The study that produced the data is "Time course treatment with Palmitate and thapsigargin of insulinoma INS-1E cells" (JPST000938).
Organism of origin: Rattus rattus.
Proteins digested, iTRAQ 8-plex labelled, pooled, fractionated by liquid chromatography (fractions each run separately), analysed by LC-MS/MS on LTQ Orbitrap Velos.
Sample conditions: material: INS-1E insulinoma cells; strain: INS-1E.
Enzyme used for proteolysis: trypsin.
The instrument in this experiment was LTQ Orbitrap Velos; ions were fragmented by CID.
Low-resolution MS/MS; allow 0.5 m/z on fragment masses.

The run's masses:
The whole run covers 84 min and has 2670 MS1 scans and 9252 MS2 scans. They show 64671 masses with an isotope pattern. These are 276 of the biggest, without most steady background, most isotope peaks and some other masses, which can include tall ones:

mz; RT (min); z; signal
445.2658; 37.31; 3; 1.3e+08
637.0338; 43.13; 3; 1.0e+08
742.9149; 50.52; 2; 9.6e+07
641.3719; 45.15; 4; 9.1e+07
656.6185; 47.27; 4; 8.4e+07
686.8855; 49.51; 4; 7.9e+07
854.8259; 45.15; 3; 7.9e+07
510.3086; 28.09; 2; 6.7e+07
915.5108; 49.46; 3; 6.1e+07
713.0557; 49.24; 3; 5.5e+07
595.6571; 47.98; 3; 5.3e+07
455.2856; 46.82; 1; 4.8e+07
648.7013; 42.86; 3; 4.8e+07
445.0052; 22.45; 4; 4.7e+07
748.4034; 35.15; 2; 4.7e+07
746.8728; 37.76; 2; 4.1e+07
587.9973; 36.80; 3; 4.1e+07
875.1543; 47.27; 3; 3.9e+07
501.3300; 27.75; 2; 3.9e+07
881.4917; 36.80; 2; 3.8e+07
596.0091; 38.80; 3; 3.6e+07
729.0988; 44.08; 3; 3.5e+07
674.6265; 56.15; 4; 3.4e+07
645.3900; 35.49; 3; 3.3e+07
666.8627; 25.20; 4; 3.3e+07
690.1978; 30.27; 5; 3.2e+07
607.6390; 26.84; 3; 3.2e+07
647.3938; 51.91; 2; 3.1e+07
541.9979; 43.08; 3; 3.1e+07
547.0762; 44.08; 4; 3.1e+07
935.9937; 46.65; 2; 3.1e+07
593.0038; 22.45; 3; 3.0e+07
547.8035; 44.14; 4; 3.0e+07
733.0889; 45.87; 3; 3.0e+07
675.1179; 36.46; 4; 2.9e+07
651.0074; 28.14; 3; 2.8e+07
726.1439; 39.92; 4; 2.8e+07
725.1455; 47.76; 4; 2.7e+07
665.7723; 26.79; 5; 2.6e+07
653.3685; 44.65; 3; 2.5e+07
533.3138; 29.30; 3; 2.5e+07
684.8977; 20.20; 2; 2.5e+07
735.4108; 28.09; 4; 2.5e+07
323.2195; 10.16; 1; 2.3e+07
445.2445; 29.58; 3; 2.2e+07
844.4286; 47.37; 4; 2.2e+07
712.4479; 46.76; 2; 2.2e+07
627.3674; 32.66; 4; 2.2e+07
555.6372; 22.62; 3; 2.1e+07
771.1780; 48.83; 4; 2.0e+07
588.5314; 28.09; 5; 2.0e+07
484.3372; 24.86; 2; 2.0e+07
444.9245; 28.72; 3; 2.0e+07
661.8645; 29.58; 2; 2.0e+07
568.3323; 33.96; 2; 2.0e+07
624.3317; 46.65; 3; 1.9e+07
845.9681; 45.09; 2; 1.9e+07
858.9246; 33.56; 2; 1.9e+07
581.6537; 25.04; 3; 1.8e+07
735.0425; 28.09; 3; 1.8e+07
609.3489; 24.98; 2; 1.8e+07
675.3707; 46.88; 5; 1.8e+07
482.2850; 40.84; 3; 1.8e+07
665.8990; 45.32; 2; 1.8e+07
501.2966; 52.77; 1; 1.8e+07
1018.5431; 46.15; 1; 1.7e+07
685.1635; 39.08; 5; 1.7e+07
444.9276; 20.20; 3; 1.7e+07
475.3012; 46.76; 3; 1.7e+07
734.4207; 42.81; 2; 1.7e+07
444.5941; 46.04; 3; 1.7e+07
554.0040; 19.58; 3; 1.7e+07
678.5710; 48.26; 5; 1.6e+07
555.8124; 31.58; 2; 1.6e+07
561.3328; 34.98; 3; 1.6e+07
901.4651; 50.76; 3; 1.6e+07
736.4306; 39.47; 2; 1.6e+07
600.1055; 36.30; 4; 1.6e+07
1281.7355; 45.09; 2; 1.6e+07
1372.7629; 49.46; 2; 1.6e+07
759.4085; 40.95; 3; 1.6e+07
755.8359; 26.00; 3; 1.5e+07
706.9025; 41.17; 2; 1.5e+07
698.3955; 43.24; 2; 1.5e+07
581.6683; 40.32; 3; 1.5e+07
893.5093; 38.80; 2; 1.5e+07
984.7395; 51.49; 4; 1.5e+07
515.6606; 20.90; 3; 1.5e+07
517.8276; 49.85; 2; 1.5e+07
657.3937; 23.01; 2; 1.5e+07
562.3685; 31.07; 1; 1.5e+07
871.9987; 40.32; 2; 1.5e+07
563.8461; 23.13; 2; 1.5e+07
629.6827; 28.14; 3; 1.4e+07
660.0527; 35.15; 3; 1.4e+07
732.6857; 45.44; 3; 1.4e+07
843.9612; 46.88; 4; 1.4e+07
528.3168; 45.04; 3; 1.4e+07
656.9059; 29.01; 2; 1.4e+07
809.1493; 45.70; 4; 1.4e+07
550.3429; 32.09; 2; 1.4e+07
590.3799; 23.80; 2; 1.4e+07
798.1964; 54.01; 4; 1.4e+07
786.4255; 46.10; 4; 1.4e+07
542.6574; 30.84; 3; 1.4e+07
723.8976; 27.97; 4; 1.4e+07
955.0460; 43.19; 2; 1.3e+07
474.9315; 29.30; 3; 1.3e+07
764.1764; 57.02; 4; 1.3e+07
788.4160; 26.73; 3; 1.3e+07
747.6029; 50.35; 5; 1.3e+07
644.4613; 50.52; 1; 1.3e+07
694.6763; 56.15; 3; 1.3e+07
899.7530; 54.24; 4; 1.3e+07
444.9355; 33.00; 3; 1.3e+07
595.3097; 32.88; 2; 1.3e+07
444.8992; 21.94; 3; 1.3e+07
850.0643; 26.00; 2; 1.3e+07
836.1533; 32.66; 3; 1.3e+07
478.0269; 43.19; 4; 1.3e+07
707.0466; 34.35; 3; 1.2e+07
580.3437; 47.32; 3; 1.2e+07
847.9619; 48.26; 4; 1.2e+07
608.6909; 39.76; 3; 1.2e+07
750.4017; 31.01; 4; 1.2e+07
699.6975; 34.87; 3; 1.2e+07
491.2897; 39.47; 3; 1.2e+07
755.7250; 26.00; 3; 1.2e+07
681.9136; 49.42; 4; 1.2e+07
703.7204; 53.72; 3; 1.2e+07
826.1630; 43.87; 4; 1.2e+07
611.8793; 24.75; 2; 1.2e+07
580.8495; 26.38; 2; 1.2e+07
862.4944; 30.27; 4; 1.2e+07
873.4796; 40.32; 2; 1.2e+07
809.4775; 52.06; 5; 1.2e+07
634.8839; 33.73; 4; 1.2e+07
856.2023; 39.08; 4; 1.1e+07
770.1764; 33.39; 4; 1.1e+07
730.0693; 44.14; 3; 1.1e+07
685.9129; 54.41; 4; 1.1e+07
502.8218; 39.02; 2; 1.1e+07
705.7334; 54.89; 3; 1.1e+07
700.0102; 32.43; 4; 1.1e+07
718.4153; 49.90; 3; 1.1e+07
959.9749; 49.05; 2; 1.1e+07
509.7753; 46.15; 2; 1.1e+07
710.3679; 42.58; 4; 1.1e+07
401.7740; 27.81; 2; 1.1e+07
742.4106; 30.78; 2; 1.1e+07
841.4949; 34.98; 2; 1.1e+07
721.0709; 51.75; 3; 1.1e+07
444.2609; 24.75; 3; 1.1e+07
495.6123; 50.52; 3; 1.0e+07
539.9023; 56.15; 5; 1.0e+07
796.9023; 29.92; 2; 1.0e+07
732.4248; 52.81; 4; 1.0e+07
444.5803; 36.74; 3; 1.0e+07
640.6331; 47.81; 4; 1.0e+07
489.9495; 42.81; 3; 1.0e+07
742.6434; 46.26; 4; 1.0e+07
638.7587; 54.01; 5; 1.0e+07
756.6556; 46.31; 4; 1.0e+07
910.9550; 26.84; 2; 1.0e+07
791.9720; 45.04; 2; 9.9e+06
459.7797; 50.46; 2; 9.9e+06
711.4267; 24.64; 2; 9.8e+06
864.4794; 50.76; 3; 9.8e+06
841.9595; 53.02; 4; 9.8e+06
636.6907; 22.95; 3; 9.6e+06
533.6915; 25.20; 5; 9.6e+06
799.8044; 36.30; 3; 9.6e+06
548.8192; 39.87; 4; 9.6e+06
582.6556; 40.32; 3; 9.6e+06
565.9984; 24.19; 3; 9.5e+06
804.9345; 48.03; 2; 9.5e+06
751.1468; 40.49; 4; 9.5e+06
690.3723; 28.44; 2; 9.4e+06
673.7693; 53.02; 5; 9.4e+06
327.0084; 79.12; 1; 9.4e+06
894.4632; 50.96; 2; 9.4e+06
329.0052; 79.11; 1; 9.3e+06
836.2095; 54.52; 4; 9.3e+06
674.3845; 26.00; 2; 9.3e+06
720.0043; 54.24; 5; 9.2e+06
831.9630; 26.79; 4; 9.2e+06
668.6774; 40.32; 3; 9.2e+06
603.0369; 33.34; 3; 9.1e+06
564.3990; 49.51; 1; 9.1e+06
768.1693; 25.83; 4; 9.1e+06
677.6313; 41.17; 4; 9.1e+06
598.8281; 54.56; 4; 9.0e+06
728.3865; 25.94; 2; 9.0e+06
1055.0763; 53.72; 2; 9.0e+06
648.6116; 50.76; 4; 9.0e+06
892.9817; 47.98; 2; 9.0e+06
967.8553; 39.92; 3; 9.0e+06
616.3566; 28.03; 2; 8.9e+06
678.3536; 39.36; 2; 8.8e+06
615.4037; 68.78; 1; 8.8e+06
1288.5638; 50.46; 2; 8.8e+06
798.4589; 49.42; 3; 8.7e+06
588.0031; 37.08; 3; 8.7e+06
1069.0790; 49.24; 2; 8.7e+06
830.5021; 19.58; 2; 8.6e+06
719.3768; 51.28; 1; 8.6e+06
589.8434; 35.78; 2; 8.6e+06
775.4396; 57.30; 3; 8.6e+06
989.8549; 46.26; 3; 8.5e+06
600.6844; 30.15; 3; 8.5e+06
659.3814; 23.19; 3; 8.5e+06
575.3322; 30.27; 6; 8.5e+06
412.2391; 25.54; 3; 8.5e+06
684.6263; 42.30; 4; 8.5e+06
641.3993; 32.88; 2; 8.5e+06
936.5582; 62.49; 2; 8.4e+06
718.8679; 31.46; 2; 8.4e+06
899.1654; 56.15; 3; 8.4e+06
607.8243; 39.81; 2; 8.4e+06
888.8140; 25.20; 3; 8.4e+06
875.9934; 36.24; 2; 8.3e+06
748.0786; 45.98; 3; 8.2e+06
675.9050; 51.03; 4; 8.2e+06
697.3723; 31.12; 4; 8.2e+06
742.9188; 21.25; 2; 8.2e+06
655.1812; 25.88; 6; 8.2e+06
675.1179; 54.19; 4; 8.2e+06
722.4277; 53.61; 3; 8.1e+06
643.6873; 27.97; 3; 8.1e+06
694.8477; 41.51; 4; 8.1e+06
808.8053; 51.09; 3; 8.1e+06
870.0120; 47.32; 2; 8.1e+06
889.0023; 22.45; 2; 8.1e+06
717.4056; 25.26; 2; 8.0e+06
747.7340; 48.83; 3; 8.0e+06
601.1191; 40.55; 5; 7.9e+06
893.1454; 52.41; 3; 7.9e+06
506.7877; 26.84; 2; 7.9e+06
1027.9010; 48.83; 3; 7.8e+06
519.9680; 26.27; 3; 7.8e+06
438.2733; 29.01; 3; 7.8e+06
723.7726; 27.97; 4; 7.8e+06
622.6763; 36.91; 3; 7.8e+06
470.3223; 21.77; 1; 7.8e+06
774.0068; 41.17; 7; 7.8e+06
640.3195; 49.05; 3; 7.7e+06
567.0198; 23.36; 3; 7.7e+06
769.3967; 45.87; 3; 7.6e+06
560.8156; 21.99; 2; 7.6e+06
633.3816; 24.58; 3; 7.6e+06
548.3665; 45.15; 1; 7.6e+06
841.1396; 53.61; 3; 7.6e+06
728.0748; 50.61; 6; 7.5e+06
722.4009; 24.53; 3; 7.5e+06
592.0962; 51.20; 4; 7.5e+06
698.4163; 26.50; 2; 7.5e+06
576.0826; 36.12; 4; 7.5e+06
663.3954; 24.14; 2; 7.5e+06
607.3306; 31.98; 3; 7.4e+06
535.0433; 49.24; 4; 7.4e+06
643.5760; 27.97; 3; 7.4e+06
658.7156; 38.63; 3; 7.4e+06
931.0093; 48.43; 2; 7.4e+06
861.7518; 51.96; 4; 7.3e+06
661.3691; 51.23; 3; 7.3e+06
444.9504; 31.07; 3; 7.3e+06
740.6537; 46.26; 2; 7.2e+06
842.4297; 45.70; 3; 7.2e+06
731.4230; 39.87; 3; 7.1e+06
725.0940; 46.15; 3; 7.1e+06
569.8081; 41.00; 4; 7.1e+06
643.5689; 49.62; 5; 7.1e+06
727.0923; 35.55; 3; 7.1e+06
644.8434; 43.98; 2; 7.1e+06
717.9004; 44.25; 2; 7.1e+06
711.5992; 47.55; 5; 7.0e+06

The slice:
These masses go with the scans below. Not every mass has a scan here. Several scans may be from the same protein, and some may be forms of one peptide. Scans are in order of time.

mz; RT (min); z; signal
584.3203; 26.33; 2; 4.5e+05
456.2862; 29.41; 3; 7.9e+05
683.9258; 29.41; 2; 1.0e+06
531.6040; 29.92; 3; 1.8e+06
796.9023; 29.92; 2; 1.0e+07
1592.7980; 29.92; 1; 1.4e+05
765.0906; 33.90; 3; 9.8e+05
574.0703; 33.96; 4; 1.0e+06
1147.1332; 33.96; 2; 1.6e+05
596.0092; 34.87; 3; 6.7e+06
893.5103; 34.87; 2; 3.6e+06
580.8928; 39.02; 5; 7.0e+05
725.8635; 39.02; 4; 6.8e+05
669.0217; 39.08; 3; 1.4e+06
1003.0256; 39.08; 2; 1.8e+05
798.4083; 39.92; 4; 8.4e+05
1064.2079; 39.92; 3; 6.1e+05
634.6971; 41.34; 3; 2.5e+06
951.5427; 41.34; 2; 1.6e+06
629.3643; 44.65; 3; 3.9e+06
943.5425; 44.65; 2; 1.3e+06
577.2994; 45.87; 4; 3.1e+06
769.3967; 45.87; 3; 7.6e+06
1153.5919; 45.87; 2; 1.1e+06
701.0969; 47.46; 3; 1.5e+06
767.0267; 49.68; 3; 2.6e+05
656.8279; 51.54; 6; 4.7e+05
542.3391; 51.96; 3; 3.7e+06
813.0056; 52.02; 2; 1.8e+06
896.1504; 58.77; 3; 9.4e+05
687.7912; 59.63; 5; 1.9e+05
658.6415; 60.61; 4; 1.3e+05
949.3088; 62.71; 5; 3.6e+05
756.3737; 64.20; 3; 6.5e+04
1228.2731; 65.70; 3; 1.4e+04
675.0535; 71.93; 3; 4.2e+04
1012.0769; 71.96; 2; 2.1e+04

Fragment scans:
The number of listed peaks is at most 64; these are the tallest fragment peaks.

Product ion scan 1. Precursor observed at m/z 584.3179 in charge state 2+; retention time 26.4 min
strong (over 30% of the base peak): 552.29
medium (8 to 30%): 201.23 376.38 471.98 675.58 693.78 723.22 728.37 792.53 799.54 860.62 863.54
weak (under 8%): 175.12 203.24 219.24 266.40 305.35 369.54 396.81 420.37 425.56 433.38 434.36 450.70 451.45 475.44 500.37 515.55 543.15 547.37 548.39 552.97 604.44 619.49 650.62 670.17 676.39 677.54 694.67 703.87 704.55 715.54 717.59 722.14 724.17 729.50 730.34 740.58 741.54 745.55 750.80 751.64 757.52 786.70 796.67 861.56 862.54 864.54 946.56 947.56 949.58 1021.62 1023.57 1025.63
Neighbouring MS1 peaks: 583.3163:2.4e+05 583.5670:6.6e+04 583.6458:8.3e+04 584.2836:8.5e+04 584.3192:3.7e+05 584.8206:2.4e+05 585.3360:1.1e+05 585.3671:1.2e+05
Call: [iTRAQ8plex]-AVELM[Oxidation]ER
Estimated confidence: confident, 99%
Other possibilities: nothing close
From: Cytoskeleton-associated protein 5 (Ckap5, A0A8I6ALB1, Rattus norvegicus)
Peaks accounted for: 451.45 y3; 693.78 y5; 792.53 y6; 376.38 b1; 475.44 b2; 604.44 b3; 717.59 b4; 433.38 y3-H2O; 434.36 y3-NH3; 547.37 y4-NH3; 675.58 y5-H2O

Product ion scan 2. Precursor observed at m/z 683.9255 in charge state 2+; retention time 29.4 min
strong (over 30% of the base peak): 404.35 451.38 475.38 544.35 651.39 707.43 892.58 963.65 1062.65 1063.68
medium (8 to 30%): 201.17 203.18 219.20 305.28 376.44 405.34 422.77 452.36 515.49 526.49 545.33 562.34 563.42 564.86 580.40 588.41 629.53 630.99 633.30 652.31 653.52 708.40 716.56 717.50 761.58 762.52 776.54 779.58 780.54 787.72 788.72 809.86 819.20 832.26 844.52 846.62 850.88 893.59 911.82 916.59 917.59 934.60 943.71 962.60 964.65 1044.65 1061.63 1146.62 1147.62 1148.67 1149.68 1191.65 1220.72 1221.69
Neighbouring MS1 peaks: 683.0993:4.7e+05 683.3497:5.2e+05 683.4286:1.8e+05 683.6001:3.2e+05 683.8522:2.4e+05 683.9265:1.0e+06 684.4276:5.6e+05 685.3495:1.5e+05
Call: [iTRAQ8plex]-VALQAEK[iTRAQ8plex]
Estimated confidence: confident, 99%
Other possibilities: nothing close
From: Pterin-4-alpha-carbinolamine dehydratase (Pcbd1, P61459, Rattus norvegicus)
Peaks accounted for: 451.38 y1; 580.40 y2; 651.39 y3; 779.58 y4; 892.58 y5; 963.65 y6; 404.35 b1; 475.38 b2; 588.41 b3; 716.56 b4; 916.59 b6; 762.52 y4-NH3; 376.44 a1; 405.34 b1+i; 452.36 y1+i; 652.31 y3+i; 717.50 b4+i; 780.54 y4+i; 893.59 y5+i; 917.59 b6+i; 964.65 y6+i

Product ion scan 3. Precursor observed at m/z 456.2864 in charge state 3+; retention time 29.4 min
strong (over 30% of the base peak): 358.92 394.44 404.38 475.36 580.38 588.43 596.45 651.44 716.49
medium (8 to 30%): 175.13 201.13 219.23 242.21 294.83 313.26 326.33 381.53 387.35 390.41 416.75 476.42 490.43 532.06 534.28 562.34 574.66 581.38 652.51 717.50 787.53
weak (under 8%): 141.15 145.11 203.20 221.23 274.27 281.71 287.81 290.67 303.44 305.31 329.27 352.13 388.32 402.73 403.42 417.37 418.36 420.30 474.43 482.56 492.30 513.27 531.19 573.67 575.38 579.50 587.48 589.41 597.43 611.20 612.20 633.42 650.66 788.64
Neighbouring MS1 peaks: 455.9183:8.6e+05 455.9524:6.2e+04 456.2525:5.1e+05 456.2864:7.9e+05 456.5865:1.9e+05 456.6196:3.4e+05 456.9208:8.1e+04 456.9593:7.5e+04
The same neutral mass as scan 2, in a different charge state and at about the same time. Shared peaks include that scan's b1, b2, b3, b4, y2 and y3.
Call: [iTRAQ8plex]-VALQAEK[iTRAQ8plex]
Estimated confidence: confident, 99%
Other possibilities: nothing close
From: Pterin-4-alpha-carbinolamine dehydratase (Pcbd1, P61459, Rattus norvegicus)
Peaks accounted for: 580.38 y2; 290.67 y2^2; 651.44 y3; 326.33 y3^2; 390.41 y4^2; 482.56 y6^2; 404.38 b1; 475.36 b2; 588.43 b3; 294.83 b3^2; 716.49 b4; 358.92 b4^2; 787.53 b5; 394.44 b5^2; 562.34 y2-H2O; 633.42 y3-H2O; 476.42 b2+i; 581.38 y2+i; 589.41 b3+i; 652.51 y3+i; 717.50 b4+i; 788.64 b5+i

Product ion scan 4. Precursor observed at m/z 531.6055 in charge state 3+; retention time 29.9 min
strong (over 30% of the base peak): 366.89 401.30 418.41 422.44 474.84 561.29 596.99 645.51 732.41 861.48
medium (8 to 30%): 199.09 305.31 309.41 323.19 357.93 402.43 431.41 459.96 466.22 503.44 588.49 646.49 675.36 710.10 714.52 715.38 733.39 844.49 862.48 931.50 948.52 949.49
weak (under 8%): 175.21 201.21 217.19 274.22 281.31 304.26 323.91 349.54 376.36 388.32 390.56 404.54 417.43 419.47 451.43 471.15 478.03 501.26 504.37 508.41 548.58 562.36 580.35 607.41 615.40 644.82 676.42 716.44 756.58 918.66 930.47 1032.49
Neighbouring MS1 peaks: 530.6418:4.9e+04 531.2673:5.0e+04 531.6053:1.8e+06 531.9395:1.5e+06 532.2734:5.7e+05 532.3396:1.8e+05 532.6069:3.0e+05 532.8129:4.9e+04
Call: [iTRAQ8plex]-INISEGNC[Carbamidomethyl]PER
Estimated confidence: confident, 99%
Other possibilities: nothing close
From: Poly(rC) binding protein 2 (Pcbp2, A0A8I6AP00, Rattus norvegicus)
Peaks accounted for: 175.21 y1; 304.26 y2; 401.30 y3; 201.21 y3^2; 561.29 y4; 281.31 y4^2; 675.36 y5; 732.41 y6; 366.89 y6^2; 861.48 y7; 948.52 y8; 474.84 y8^2; 588.49 y10^2; 418.41 b1; 918.66 b6; 459.96 b6^2; 596.99 b8^2; 710.10 b10^2; 715.38 y6-NH3; 930.47 y8-H2O; 714.52 b4-H2O; 422.44 b5-H2O^2 or y7-H2O^2; 431.41 y7^2 or b5^2; 645.51 b3 or b9^2; 402.43 y3+i; 419.47 b1+i; 562.36 y4+i; 676.42 y5+i; 716.44 y6-NH3+i; 733.39 y6+i; 862.48 y7+i; 949.49 y8+i

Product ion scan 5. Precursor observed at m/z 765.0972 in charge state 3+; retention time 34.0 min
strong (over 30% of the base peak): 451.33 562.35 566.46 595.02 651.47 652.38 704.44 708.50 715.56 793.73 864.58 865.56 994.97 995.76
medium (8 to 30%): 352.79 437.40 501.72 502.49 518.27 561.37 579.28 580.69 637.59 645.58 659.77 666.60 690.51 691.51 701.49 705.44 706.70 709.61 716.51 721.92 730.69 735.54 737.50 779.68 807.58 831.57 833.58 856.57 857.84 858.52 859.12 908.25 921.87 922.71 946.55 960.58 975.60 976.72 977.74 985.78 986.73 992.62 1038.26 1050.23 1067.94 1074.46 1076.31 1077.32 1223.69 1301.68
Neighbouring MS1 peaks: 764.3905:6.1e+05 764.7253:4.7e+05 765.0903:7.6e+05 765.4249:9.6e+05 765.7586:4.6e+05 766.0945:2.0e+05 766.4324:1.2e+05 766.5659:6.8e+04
Call: [iTRAQ8plex]-QRDELGQGLQGVEQK[iTRAQ8plex]
Estimated confidence: confident, 99%
Other possibilities: nothing close
From: Cytoskeleton-associated protein 4 (Ckap4, D3ZH41, Rattus norvegicus)
Peaks accounted for: 451.33 y1; 579.28 y2; 708.50 y3; 807.58 y4; 864.58 y5; 992.62 y6; 704.44 b3; 352.79 b3^2; 833.58 b4; 946.55 b5; 566.46 b7^2; 595.02 b8^2; 1301.68 b9; 651.47 b9^2; 715.56 b10^2; 793.73 b12^2; 562.35 y2-NH3; 561.37 y2-H2O or a2; 975.60 y6-NH3 or a6; 705.44 b3+i; 709.61 y3+i; 865.56 y5+i

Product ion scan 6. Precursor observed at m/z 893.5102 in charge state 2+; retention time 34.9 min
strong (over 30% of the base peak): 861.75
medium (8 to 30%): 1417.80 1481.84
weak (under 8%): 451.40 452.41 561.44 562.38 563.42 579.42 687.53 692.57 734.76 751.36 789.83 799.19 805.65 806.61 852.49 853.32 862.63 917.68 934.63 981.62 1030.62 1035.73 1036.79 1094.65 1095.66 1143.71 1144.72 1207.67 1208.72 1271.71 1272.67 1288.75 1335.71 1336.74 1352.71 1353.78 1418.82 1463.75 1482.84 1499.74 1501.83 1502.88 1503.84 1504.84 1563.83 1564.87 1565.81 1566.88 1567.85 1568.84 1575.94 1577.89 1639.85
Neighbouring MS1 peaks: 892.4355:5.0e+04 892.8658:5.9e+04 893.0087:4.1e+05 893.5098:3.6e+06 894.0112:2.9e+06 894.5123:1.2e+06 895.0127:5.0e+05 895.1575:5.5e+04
Call: [Acetyl]-M[Oxidation]EK[iTRAQ8plex]TELIQK[iTRAQ8plex]
Estimated confidence: confident, 99%
Other possibilities: nothing close
From: 14-3-3 protein theta (Ywhaq, P68255, Rattus norvegicus)
Peaks accounted for: 451.40 y1; 579.42 y2; 692.57 y3; 805.65 y4; 934.63 y5; 1035.73 y6; 734.76 y7^2; 751.36 b3; 852.49 b4; 981.62 b5; 1094.65 b6; 1207.67 b7; 1335.71 b8; 561.44 y2-H2O; 562.38 y2-NH3; 452.41 y1+i; 563.42 y2-NH3+i; 806.61 y4+i; 1036.79 y6+i; 1095.66 b6+i; 1208.72 b7+i; 1336.74 b8+i

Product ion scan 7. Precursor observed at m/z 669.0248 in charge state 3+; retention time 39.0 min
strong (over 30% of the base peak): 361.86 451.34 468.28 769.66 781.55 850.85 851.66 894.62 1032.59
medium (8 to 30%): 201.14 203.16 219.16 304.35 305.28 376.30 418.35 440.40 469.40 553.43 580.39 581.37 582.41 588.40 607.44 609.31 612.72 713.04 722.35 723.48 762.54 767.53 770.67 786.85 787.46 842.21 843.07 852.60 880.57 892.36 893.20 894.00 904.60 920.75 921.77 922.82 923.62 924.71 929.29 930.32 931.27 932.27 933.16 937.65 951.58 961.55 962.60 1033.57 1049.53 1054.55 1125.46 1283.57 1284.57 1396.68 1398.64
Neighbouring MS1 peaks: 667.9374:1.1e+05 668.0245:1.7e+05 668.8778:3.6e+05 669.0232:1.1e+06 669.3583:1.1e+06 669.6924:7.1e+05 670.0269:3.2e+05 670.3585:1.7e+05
Call: [iTRAQ8plex]-YLAEVAC[Carbamidomethyl]GDDRK[iTRAQ8plex]
Estimated confidence: confident, 99%
Other possibilities: nothing close
From: 14-3-3 protein theta (Ywhaq, P68255, Rattus norvegicus)
Peaks accounted for: 451.34 y1; 607.44 y2; 304.35 y2^2; 722.35 y3; 361.86 y3^2; 894.62 y5; 1054.55 y6; 1125.46 y7; 612.72 y8^2; 713.04 y10^2; 769.66 y11^2; 468.28 b1; 581.37 b2; 781.55 b4; 880.57 b5; 951.58 b6; 1283.57 b9; 1398.64 b10; 553.43 a2; 469.40 b1+i; 582.41 b2+i; 723.48 y3+i; 1284.57 b9+i

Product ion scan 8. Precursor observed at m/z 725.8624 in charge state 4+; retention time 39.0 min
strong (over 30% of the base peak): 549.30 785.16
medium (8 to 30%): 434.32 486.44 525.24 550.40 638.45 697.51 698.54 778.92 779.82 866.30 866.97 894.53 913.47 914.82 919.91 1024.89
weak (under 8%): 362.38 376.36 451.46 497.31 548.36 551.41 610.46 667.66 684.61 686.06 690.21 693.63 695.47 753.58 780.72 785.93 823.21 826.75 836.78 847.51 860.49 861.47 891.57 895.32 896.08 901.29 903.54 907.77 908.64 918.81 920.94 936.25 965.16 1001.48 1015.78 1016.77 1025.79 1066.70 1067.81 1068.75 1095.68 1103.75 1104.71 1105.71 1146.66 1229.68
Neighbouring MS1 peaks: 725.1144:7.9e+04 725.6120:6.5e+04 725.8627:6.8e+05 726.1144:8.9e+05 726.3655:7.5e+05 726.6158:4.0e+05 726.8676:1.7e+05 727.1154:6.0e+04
Call: [iTRAQ8plex]-EDHGRGYFEYIEENK[iTRAQ8plex]YSR
Estimated confidence: confident, 98%
Other possibilities: nothing close
From: Heterogeneous nuclear ribonucleoprotein U (Hnrnpu, Q6IMY8, Rattus norvegicus)
Peaks accounted for: 486.44 y5^2; 1229.68 y7; 753.58 y9^2; 891.57 y11^2; 1001.48 y13^2; 785.16 y16^3; 434.32 b1; 549.30 b2; 698.54 b9^2; 779.82 b10^2; 778.92 y16-H2O^3; 550.40 b2+i

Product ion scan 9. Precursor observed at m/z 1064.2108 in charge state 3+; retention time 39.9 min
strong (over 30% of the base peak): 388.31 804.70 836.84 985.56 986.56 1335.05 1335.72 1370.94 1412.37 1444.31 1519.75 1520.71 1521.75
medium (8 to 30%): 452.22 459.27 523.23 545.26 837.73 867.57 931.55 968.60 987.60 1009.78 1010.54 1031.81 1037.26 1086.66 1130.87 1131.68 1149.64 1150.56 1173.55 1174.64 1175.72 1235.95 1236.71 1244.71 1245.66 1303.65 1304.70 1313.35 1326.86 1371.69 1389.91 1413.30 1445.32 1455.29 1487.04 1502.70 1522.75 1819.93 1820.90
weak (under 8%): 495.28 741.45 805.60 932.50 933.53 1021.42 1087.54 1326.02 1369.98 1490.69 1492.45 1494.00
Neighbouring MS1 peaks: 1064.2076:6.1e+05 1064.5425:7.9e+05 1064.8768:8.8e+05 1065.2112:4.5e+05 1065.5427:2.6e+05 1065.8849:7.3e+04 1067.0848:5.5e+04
Call: [iTRAQ8plex]-M[Oxidation]APTPIPTRSPSDSSTASTPITEQIER
Estimated confidence: confident, 99%
Other possibilities: nothing close
From: Drebrin (Dbn1, Q07266, Rattus norvegicus)
Peaks accounted for: 545.26 y4; 388.31 y6^2; 985.56 y8; 1086.66 y9; 1173.55 y10; 1244.71 y11; 1519.75 y14; 1031.81 y19^2; 1130.87 y21^2; 1235.95 y23^2; 1335.05 y25^2; 452.22 b1; 523.23 b2; 931.55 b6; 836.84 b13^2; 1009.78 b17^2; 1444.31 b25^2; 968.60 y8-NH3; 1502.70 y14-NH3; 495.28 a2; 932.50 b6+i; 986.56 y8+i; 1087.54 y9+i; 1174.64 y10+i; 1245.66 y11+i; 1520.71 y14+i

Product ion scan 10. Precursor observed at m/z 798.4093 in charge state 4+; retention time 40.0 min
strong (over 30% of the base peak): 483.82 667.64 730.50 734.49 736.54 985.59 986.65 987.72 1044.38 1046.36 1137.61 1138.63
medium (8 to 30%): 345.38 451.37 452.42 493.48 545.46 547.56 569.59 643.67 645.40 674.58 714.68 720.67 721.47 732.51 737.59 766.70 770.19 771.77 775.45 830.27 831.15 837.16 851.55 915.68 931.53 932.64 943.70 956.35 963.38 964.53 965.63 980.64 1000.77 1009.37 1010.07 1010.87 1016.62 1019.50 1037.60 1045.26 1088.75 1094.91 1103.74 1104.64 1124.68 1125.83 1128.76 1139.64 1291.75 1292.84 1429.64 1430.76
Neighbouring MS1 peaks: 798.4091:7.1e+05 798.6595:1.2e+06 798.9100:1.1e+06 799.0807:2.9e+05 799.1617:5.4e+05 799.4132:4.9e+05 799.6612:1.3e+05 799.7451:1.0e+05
The same neutral mass as scan 9, in a different charge state and at about the same time. Recurring here: that scan's b6, b17^2, y4 and y8.
Call: [iTRAQ8plex]-M[Oxidation]APTPIPTRSPSDSSTASTPITEQIER
Estimated confidence: fairly confident, 90%
Other possibilities: nothing close
From: Drebrin (Dbn1, Q07266, Rattus norvegicus)
Peaks accounted for: 545.46 y4; 674.58 y5; 775.45 y6; 985.59 y8; 493.48 y8^2; 721.47 b4; 931.53 b6; 643.67 b9^2; 1009.37 b17^2; 1103.74 b19^2; 986.65 y8+i

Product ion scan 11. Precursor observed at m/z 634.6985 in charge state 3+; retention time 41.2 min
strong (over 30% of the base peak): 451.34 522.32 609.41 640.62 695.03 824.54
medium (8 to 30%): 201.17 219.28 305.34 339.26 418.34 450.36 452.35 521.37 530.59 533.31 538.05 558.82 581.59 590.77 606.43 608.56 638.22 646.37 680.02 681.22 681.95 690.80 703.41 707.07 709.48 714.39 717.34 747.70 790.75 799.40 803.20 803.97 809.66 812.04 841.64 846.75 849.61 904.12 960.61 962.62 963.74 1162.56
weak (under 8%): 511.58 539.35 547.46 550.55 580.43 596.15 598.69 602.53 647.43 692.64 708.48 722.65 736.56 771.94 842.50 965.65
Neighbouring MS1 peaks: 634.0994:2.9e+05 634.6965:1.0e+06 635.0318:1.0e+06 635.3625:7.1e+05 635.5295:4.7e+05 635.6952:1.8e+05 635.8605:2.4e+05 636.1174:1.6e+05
Call: [iTRAQ8plex]-YQLDPTASISAK[iTRAQ8plex]
Estimated confidence: confident, 99%
Other possibilities: nothing close
From: Non-selective voltage-gated ion channel VDAC2 (Vdac2, P81155, Rattus norvegicus)
Peaks accounted for: 451.34 y1; 522.32 y2; 609.41 y3; 305.34 y3^2; 722.65 y4; 809.66 y5; 596.15 b2; 709.48 b3; 824.54 b4; 547.46 b7^2; 590.77 b8^2; 690.80 b10^2; 681.95 b10-H2O^2; 452.35 y1+i

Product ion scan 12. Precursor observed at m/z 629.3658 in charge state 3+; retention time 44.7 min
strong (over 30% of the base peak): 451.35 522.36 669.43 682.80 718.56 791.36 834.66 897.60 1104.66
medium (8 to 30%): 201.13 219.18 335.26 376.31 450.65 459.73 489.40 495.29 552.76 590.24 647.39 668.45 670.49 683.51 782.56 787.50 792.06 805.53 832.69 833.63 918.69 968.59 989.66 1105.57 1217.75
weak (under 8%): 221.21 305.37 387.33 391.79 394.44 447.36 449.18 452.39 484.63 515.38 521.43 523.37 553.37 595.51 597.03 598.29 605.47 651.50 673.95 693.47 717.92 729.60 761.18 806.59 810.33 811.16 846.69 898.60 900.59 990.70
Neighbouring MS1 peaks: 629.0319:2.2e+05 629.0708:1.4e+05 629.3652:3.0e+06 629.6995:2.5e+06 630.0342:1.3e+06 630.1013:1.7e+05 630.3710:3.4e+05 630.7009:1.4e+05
Call: [iTRAQ8plex]-AITGASLADIM[Oxidation]AK[iTRAQ8plex]
Estimated confidence: confident, 99%
Other possibilities: nothing close
From: Large ribosomal subunit protein eL24 (Rpl24, P83732, Rattus norvegicus)
Peaks accounted for: 451.35 y1; 522.36 y2; 669.43 y3; 335.26 y3^2; 782.56 y4; 391.79 y4^2; 897.60 y5; 968.59 y6; 376.31 b1; 489.40 b2; 647.39 b4; 805.53 b6; 918.69 b7; 459.73 b7^2; 989.66 b8; 495.29 b8^2; 1104.66 b9; 552.76 b9^2; 1217.75 b10; 682.80 b11^2; 651.50 y3-H2O; 787.50 b6-H2O; 394.44 b6-H2O^2; 900.59 b7-H2O; 673.95 b11-H2O^2; 718.56 b12^2 or b5; 452.39 y1+i; 523.37 y2+i; 670.49 y3+i; 806.59 b6+i; 898.60 y5+i; 990.70 b8+i; 1105.57 b9+i

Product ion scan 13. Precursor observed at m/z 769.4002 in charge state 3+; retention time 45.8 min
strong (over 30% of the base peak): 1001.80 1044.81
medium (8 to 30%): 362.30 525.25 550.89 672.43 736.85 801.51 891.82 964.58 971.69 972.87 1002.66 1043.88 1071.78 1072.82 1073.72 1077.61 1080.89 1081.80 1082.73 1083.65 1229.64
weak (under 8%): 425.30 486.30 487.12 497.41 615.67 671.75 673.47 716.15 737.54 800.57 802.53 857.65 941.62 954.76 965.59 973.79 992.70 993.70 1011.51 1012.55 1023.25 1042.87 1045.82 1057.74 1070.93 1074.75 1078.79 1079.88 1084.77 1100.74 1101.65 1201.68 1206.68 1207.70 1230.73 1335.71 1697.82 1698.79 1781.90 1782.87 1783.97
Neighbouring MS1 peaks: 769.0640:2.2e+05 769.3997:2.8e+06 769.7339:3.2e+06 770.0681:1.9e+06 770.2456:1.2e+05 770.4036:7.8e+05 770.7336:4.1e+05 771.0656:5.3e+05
Against scan 8, this peptide measures about 594.24 Da lighter. The peaks in common include scan 8's y5^2, y7 and y11^2.
Call: [iTRAQ8plex]-GYFEYIEENK[iTRAQ8plex]YSR
Estimated confidence: confident, 99%
Other possibilities: nothing close
From: Heterogeneous nuclear ribonucleoprotein U (Hnrnpu, Q6IMY8, Rattus norvegicus)
Peaks accounted for: 425.30 y3; 857.65 y4; 971.69 y5; 486.30 y5^2; 1100.74 y6; 550.89 y6^2; 1229.64 y7; 615.67 y7^2; 1781.90 y11; 891.82 y11^2; 362.30 b1; 525.25 b2; 672.43 b3; 801.51 b4; 964.58 b5; 1077.61 b6; 1206.68 b7; 1335.71 b8; 941.62 b10^2; 1023.25 b11^2; 1082.73 y6-H2O; 1057.74 b12-H2O^2; 497.41 a2; 673.47 b3+i; 802.53 b4+i; 965.59 b5+i; 972.87 y5+i; 1078.79 b6+i; 1083.65 y6-H2O+i; 1101.65 y6+i; 1207.70 b7+i; 1230.73 y7+i; 1782.87 y11+i

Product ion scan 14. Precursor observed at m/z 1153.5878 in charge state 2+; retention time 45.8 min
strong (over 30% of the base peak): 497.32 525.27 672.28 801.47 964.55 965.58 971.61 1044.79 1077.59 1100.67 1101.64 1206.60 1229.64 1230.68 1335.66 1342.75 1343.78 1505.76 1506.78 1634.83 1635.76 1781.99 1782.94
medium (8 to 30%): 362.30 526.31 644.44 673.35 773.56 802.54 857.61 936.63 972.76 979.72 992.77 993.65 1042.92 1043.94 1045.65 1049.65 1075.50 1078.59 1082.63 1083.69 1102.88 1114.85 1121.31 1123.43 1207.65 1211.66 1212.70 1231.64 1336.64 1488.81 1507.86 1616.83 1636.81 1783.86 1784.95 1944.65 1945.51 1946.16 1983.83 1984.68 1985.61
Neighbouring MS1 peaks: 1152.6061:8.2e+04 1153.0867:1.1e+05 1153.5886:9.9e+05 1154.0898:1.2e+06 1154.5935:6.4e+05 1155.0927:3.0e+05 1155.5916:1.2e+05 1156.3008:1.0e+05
Same neutral mass as scan 13, in a different charge state and at about the same time. Recurring here: scan 13's b6, b7, b8, y4, y5, y6, y7 and y11.
Call: [iTRAQ8plex]-GYFEYIEENK[iTRAQ8plex]YSR
Estimated confidence: confident, 99%
Other possibilities: nothing close
From: Heterogeneous nuclear ribonucleoprotein U (Hnrnpu, Q6IMY8, Rattus norvegicus)
Peaks accounted for: 857.61 y4; 971.61 y5; 1100.67 y6; 1229.64 y7; 1342.75 y8; 1505.76 y9; 1634.83 y10; 1781.99 y11; 362.30 b1; 525.27 b2; 801.47 b4; 964.55 b5; 1077.59 b6; 1206.60 b7; 1335.66 b8; 1082.63 y6-H2O; 1083.69 y6-NH3; 1211.66 y7-H2O; 1212.70 y7-NH3; 1488.81 y9-NH3; 1616.83 y10-H2O; 497.32 a2; 644.44 a3; 672.28 b3 or y8^2; 526.31 b2+i; 802.54 b4+i; 965.58 b5+i; 972.76 y5+i; 1078.59 b6+i; 1101.64 y6+i; 1207.65 b7+i; 1230.68 y7+i; 1336.64 b8+i; 1343.78 y8+i; 1506.78 y9+i; 1635.76 y10+i; 1782.94 y11+i

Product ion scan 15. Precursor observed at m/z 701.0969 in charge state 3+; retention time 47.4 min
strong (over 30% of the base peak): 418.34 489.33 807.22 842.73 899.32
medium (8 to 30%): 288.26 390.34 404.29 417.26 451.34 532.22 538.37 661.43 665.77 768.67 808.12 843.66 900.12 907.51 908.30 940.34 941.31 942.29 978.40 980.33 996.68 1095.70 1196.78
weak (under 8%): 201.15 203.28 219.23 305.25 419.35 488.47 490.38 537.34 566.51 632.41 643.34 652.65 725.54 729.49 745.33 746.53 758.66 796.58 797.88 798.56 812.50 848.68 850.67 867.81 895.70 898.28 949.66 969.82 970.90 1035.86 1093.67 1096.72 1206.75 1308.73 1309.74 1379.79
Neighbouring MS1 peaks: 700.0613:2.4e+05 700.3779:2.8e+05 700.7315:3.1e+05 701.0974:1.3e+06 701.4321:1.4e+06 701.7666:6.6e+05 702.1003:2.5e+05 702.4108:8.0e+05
Call: [iTRAQ8plex]-LAPPLVIK[iTRAQ8plex]EDEIR
Estimated confidence: confident, 99%
Other possibilities: nothing close
From: Ornithine aminotransferase, mitochondrial (Oat, P04182, Rattus norvegicus)
Peaks accounted for: 288.26 y2; 417.26 y3; 532.22 y4; 661.43 y5; 1093.67 y6; 1206.75 y7; 758.66 y10^2; 807.22 y11^2; 842.73 y12^2; 418.34 b1; 489.33 b2; 796.58 b5; 895.70 b6; 907.51 b11^2; 643.34 y5-H2O; 390.34 a1; 538.37 y6-H2O^2 or y11^3; 419.35 b1+i; 490.38 b2+i

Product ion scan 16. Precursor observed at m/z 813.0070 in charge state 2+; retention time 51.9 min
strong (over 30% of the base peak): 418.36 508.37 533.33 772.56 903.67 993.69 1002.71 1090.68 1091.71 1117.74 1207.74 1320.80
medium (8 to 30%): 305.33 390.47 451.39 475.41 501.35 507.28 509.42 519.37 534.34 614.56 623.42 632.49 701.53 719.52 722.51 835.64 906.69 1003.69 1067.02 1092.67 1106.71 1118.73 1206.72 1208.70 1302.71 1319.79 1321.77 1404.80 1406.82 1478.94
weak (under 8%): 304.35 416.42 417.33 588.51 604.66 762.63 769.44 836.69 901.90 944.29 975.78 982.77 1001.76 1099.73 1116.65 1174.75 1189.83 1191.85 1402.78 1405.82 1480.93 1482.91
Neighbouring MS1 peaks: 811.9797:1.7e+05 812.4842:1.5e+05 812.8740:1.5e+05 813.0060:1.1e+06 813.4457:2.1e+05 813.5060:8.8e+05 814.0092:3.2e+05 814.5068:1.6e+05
Call: [iTRAQ8plex]-LTLSALVDGK[iTRAQ8plex]
Estimated confidence: confident, 99%
Other possibilities: nothing close
From: Non-selective voltage-gated ion channel VDAC2 (Vdac2, P81155, Rattus norvegicus) (or a close relative)
Peaks accounted for: 451.39 y1; 508.37 y2; 623.42 y3; 722.51 y4; 835.64 y5; 906.69 y6; 993.69 y7; 1106.71 y8; 1207.74 y9; 418.36 b1; 519.37 b2; 632.49 b3; 719.52 b4; 903.67 b6; 1002.71 b7; 1117.74 b8; 1174.75 b9; 975.78 y7-H2O; 1189.83 y9-H2O; 501.35 b2-H2O; 614.56 b3-H2O; 701.53 b4-H2O; 772.56 b5-H2O; 1099.73 b8-H2O; 390.47 a1; 762.63 a5; 509.42 y2+i; 836.69 y5+i; 1003.69 b7+i; 1118.73 b8+i; 1208.70 y9+i

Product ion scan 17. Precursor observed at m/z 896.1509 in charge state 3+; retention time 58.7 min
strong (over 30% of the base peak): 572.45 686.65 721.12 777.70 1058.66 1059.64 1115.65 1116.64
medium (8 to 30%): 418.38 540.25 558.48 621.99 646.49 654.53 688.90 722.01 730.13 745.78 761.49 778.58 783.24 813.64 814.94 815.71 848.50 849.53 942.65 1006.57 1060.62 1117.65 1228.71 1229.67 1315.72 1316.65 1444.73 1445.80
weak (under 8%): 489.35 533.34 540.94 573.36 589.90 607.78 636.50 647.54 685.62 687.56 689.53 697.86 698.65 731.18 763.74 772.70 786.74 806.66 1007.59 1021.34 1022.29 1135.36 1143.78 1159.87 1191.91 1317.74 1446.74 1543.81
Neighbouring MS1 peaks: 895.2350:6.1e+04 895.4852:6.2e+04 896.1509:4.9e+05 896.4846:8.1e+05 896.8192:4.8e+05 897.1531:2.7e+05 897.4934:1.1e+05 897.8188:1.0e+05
Call: [iTRAQ8plex]-LAM[Oxidation]LQEHVESLGPISDLASTVR
Estimated confidence: confident, 99%
Other possibilities: nothing close
From: Cytoskeleton-associated protein 4 (Ckap4, D3ZH41, Rattus norvegicus)
Peaks accounted for: 533.34 y5; 646.49 y6; 761.49 y7; 848.50 y8; 1058.66 y10; 1115.65 y11; 558.48 y11^2; 1228.71 y12; 1315.72 y13; 1444.73 y14; 1543.81 y15; 772.70 y15^2; 1135.36 y21^2; 418.38 b1; 489.35 b2; 636.50 b3; 1006.57 b6; 1143.78 b7; 572.45 b7^2; 621.99 b8^2; 686.65 b9^2; 730.13 b10^2; 786.74 b11^2; 814.94 b12^2; 1021.34 b16^2; 777.70 b11-H2O^2; 647.54 y6+i; 849.53 y8+i; 1007.59 b6+i; 1059.64 y10+i; 1116.64 y11+i; 1229.67 y12+i; 1316.65 y13+i; 1445.80 y14+i

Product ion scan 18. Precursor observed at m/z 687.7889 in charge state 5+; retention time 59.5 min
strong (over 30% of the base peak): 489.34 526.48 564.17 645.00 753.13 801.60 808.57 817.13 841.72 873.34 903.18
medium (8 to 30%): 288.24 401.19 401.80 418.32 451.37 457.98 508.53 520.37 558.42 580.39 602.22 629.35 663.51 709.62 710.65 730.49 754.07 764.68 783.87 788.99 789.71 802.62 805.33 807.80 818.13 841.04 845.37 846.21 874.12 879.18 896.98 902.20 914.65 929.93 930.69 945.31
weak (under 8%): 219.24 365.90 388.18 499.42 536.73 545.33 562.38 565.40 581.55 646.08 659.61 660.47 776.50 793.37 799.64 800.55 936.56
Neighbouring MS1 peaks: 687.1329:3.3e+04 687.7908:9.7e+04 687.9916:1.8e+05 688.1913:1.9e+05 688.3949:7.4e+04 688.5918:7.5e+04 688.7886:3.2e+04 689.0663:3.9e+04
Call: [iTRAQ8plex]-LALQALTEK[iTRAQ8plex]LLQSEESSSRLPEDIR
Estimated confidence: confident, 99%
Other possibilities: nothing close
From: Cytoskeleton-associated protein 4 (Ckap4, D3ZH41, Rattus norvegicus)
Peaks accounted for: 288.24 y2; 629.35 y5; 536.73 y9^2; 580.39 y10^2; 645.00 y11^2; 709.62 y12^2; 753.13 y13^2; 817.13 y14^2; 873.34 y15^2; 929.93 y16^2; 764.68 y17^3; 945.31 y22^3; 418.32 b1; 489.34 b2; 730.49 b4; 801.60 b5; 914.65 b6; 788.99 b9^2; 902.20 b11^2; 807.80 y18^3 or y14-H2O^2; 802.62 b5+i

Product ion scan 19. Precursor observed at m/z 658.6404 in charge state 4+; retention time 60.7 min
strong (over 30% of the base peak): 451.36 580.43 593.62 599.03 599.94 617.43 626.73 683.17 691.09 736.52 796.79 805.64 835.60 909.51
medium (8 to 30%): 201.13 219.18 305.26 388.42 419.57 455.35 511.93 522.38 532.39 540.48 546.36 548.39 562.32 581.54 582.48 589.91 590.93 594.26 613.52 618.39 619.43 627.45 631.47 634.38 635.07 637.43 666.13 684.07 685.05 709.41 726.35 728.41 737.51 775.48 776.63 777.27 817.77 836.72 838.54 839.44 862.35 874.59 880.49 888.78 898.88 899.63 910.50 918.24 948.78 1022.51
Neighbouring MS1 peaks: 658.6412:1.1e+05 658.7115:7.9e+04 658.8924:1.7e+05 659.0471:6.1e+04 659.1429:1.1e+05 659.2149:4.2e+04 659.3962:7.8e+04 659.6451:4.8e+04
Call: [iTRAQ8plex]-DAAFEALGTALK[iTRAQ8plex]VVGEK[iTRAQ8plex]
Estimated confidence: confident, 99%
Other possibilities: nothing close
From: Cytoskeleton-associated protein 5 (Ckap5, A0A8I6ALB1, Rattus norvegicus)
Peaks accounted for: 451.36 y1; 580.43 y2; 637.43 y3; 736.52 y4; 835.60 y5; 777.27 y9^2; 805.64 y10^2; 862.35 y11^2; 599.03 y12^3; 709.41 b4; 838.54 b5; 909.51 b6; 1022.51 b7; 540.48 b8^2; 590.93 b9^2; 626.73 b10^2; 683.17 b11^2; 948.78 b13^2; 617.43 b10-H2O^2; 562.32 b3 or y2-H2O; 691.09 y14^3 or y7^2; 737.51 y4+i; 836.72 y5+i; 839.44 b5+i; 910.50 b6+i

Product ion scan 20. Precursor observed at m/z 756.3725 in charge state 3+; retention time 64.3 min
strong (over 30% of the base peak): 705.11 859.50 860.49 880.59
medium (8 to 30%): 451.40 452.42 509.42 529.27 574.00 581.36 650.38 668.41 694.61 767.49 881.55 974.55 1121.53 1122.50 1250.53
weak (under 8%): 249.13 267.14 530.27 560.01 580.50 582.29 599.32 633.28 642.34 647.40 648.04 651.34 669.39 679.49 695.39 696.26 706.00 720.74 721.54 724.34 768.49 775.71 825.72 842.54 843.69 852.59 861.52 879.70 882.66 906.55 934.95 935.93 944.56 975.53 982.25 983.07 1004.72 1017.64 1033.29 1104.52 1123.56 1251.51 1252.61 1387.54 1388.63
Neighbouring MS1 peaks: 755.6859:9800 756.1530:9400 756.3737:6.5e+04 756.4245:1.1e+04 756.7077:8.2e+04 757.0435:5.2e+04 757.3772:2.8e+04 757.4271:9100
Call: [iTRAQ8plex]-FESVIHEFDPYFNYR
Estimated confidence: confident, 99%
Other possibilities: nothing close
From: Dolichyl-diphosphooligosaccharide--protein glycosyltransferase subunit STT3A (Stt3a, A0A8I6AND0, Rattus norvegicus)
Peaks accounted for: 599.32 y4; 859.50 y6; 974.55 y7; 1121.53 y8; 1250.53 y9; 694.61 y10^2; 581.36 b2; 668.41 b3; 767.49 b4; 880.59 b5; 1017.64 b6; 509.42 b6^2; 574.00 b7^2; 647.40 b8^2; 705.11 b9^2; 842.54 y6-NH3; 1104.52 y8-NH3; 650.38 b3-H2O; 852.59 a5; 651.34 b3-H2O+i; 669.39 b3+i; 768.49 b4+i; 843.69 y6-NH3+i; 860.49 y6+i; 881.55 b5+i; 975.53 y7+i; 1122.50 y8+i; 1251.51 y9+i

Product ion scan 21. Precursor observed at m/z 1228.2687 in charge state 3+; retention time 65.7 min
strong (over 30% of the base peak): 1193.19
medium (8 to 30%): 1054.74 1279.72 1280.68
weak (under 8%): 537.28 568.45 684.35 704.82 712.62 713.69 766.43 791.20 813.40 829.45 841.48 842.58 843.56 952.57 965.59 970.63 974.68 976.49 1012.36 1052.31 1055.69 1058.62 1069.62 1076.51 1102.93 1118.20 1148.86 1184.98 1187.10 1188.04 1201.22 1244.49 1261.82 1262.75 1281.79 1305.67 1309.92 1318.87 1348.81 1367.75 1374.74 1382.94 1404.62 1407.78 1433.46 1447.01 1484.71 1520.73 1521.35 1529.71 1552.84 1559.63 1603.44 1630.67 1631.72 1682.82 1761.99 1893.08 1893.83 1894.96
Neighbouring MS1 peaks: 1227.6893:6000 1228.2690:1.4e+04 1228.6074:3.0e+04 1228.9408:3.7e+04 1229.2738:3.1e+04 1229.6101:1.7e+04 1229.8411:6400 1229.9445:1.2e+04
Call: not identified

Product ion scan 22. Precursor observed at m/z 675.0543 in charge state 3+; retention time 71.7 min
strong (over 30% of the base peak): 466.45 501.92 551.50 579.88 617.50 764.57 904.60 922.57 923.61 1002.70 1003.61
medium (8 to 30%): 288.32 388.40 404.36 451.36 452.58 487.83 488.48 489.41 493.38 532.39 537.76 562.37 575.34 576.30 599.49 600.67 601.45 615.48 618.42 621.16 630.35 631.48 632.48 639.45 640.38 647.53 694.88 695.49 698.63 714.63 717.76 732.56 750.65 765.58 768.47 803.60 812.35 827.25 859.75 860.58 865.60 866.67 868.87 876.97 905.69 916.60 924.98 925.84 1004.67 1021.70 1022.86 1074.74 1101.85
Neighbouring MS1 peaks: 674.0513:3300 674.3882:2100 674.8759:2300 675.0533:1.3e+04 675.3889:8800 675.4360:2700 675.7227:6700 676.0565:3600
Call: [iTRAQ8plex]-VQSLQAAVGTFESILR
Estimated confidence: confident, 99%
Other possibilities: nothing close
From: Cytoskeleton-associated protein 4 (Ckap4, D3ZH41, Rattus norvegicus)
Peaks accounted for: 288.32 y2; 488.48 y4; 617.50 y5; 764.57 y6; 865.60 y7; 922.57 y8; 1021.70 y9; 404.36 b1; 532.39 b2; 732.56 b4; 466.45 b6^2; 1002.70 b7; 501.92 b7^2; 1101.85 b8; 551.50 b8^2; 579.88 b9^2; 768.47 b12^2; 868.87 b14^2; 599.49 y5-H2O; 601.45 b3-H2O; 859.75 b14-H2O^2; 489.41 y4+i; 618.42 y5+i; 765.58 y6+i; 866.67 y7+i; 923.61 y8+i; 1022.86 y9+i

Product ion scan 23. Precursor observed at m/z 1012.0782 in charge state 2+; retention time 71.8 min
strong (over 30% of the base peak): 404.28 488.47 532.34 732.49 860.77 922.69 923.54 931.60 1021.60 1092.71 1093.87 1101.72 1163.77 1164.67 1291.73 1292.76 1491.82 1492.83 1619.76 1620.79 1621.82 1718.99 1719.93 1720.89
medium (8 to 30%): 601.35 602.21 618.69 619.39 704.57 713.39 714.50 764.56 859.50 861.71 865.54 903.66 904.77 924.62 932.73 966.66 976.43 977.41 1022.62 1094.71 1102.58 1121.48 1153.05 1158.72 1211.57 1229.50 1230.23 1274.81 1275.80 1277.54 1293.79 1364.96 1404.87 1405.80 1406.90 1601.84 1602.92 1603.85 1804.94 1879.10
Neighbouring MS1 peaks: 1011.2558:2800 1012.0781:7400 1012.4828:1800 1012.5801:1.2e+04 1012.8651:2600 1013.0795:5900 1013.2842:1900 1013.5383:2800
Same neutral mass as scan 22, in a different charge state and at about the same time. The peaks in common include scan 22's b2, b4, b8, y4, y6, y7, y8 and y9.
Call: [iTRAQ8plex]-VQSLQAAVGTFESILR
Estimated confidence: confident, 99%
Other possibilities: nothing close
From: Cytoskeleton-associated protein 4 (Ckap4, D3ZH41, Rattus norvegicus)
Peaks accounted for: 488.47 y4; 764.56 y6; 865.54 y7; 922.69 y8; 1021.60 y9; 1092.71 y10; 1163.77 y11; 1291.73 y12; 1404.87 y13; 1491.82 y14; 1619.76 y15; 404.28 b1; 532.34 b2; 619.39 b3; 732.49 b4; 931.60 b6; 1101.72 b8; 1158.72 b9; 1601.84 y15-H2O; 1602.92 y15-NH3; 601.35 b3-H2O; 714.50 b4-H2O; 1718.99 b14-NH3; 704.57 a4; 903.66 a6; 923.54 y8+i; 932.73 b6+i; 1022.62 y9+i; 1093.87 y10+i; 1102.58 b8+i; 1164.67 y11+i; 1292.76 y12+i; 1405.80 y13+i; 1603.85 y15-NH3+i; 1620.79 y15+i; 1719.93 b14-NH3+i

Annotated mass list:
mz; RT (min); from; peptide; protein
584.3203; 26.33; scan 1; [iTRAQ8plex]-AVELM[Oxidation]ER; Ckap5
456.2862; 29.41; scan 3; [iTRAQ8plex]-VALQAEK[iTRAQ8plex]; Pcbd1
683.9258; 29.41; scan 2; [iTRAQ8plex]-VALQAEK[iTRAQ8plex]; Pcbd1
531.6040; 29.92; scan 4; [iTRAQ8plex]-INISEGNC[Carbamidomethyl]PER; Pcbp2
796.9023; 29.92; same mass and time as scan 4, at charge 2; [iTRAQ8plex]-INISEGNC[Carbamidomethyl]PER; Pcbp2
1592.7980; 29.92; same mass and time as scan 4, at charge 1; [iTRAQ8plex]-INISEGNC[Carbamidomethyl]PER; Pcbp2
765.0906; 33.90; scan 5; [iTRAQ8plex]-QRDELGQGLQGVEQK[iTRAQ8plex]; Ckap4
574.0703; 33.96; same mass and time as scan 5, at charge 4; [iTRAQ8plex]-QRDELGQGLQGVEQK[iTRAQ8plex]; Ckap4
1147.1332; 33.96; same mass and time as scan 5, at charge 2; [iTRAQ8plex]-QRDELGQGLQGVEQK[iTRAQ8plex]; Ckap4
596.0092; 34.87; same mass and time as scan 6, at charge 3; [Acetyl]-M[Oxidation]EK[iTRAQ8plex]TELIQK[iTRAQ8plex]; Ywhaq
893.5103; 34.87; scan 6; [Acetyl]-M[Oxidation]EK[iTRAQ8plex]TELIQK[iTRAQ8plex]; Ywhaq
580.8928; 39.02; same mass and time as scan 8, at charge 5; [iTRAQ8plex]-EDHGRGYFEYIEENK[iTRAQ8plex]YSR; Hnrnpu
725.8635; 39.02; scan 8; [iTRAQ8plex]-EDHGRGYFEYIEENK[iTRAQ8plex]YSR; Hnrnpu
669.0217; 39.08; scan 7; [iTRAQ8plex]-YLAEVAC[Carbamidomethyl]GDDRK[iTRAQ8plex]; Ywhaq
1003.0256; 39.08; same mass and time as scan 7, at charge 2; [iTRAQ8plex]-YLAEVAC[Carbamidomethyl]GDDRK[iTRAQ8plex]; Ywhaq
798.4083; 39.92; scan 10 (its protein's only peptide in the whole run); [iTRAQ8plex]-M[Oxidation]APTPIPTRSPSDSSTASTPITEQIER; Dbn1 (rests on one peptide)
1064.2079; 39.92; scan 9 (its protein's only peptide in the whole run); [iTRAQ8plex]-M[Oxidation]APTPIPTRSPSDSSTASTPITEQIER; Dbn1 (rests on one peptide)
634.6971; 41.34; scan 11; [iTRAQ8plex]-YQLDPTASISAK[iTRAQ8plex]; Vdac2
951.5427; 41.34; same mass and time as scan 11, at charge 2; [iTRAQ8plex]-YQLDPTASISAK[iTRAQ8plex]; Vdac2
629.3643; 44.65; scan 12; [iTRAQ8plex]-AITGASLADIM[Oxidation]AK[iTRAQ8plex]; Rpl24
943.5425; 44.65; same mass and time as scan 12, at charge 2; [iTRAQ8plex]-AITGASLADIM[Oxidation]AK[iTRAQ8plex]; Rpl24
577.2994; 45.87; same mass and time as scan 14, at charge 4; [iTRAQ8plex]-GYFEYIEENK[iTRAQ8plex]YSR; Hnrnpu
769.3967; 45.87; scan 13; [iTRAQ8plex]-GYFEYIEENK[iTRAQ8plex]YSR; Hnrnpu
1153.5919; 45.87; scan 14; [iTRAQ8plex]-GYFEYIEENK[iTRAQ8plex]YSR; Hnrnpu
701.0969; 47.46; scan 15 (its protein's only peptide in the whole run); [iTRAQ8plex]-LAPPLVIK[iTRAQ8plex]EDEIR; Oat (rests on one peptide)
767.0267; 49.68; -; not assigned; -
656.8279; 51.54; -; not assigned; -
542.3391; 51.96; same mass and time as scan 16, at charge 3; [iTRAQ8plex]-LTLSALVDGK[iTRAQ8plex]; Vdac2 (or a close relative)
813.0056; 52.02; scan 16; [iTRAQ8plex]-LTLSALVDGK[iTRAQ8plex]; Vdac2 (or a close relative)
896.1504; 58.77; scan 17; [iTRAQ8plex]-LAM[Oxidation]LQEHVESLGPISDLASTVR; Ckap4
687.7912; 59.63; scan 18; [iTRAQ8plex]-LALQALTEK[iTRAQ8plex]LLQSEESSSRLPEDIR; Ckap4
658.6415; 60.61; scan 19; [iTRAQ8plex]-DAAFEALGTALK[iTRAQ8plex]VVGEK[iTRAQ8plex]; Ckap5
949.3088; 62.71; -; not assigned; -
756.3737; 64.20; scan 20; [iTRAQ8plex]-FESVIHEFDPYFNYR; Stt3a
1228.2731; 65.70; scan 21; not assigned; -
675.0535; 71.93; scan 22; [iTRAQ8plex]-VQSLQAAVGTFESILR; Ckap4
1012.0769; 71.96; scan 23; [iTRAQ8plex]-VQSLQAAVGTFESILR; Ckap4

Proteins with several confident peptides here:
- Scans 1 and 19: 2 peptides of Cytoskeleton-associated protein 5 (Ckap5, A0A8I6ALB1, Rattus norvegicus). These scans cover residues 457-473 and 626-632 of its 2040 residues.
- Scans 5, 17, 18, 22 and 23: 4 peptides of Cytoskeleton-associated protein 4 (Ckap4, D3ZH41, Rattus norvegicus). These scans cover residues 126-156, 327-351 and 428-449 of its 575 residues.
- Scans 6 and 7: 2 peptides of 14-3-3 protein theta (Ywhaq, P68255, Rattus norvegicus). These scans cover residues 1-9 and 128-139 of its 245 residues.
- Scans 8, 13 and 14: 2 peptides of Heterogeneous nuclear ribonucleoprotein U (Hnrnpu, Q6IMY8, Rattus norvegicus). These scans cover residues 225-242 of its 798 residues.
- Scans 11 and 16: 2 peptides of Non-selective voltage-gated ion channel VDAC2 (Vdac2, P81155, Rattus norvegicus). These scans cover residues 237-248 and 269-278 of its 295 residues. 1 of the peptides could also come from a close relative.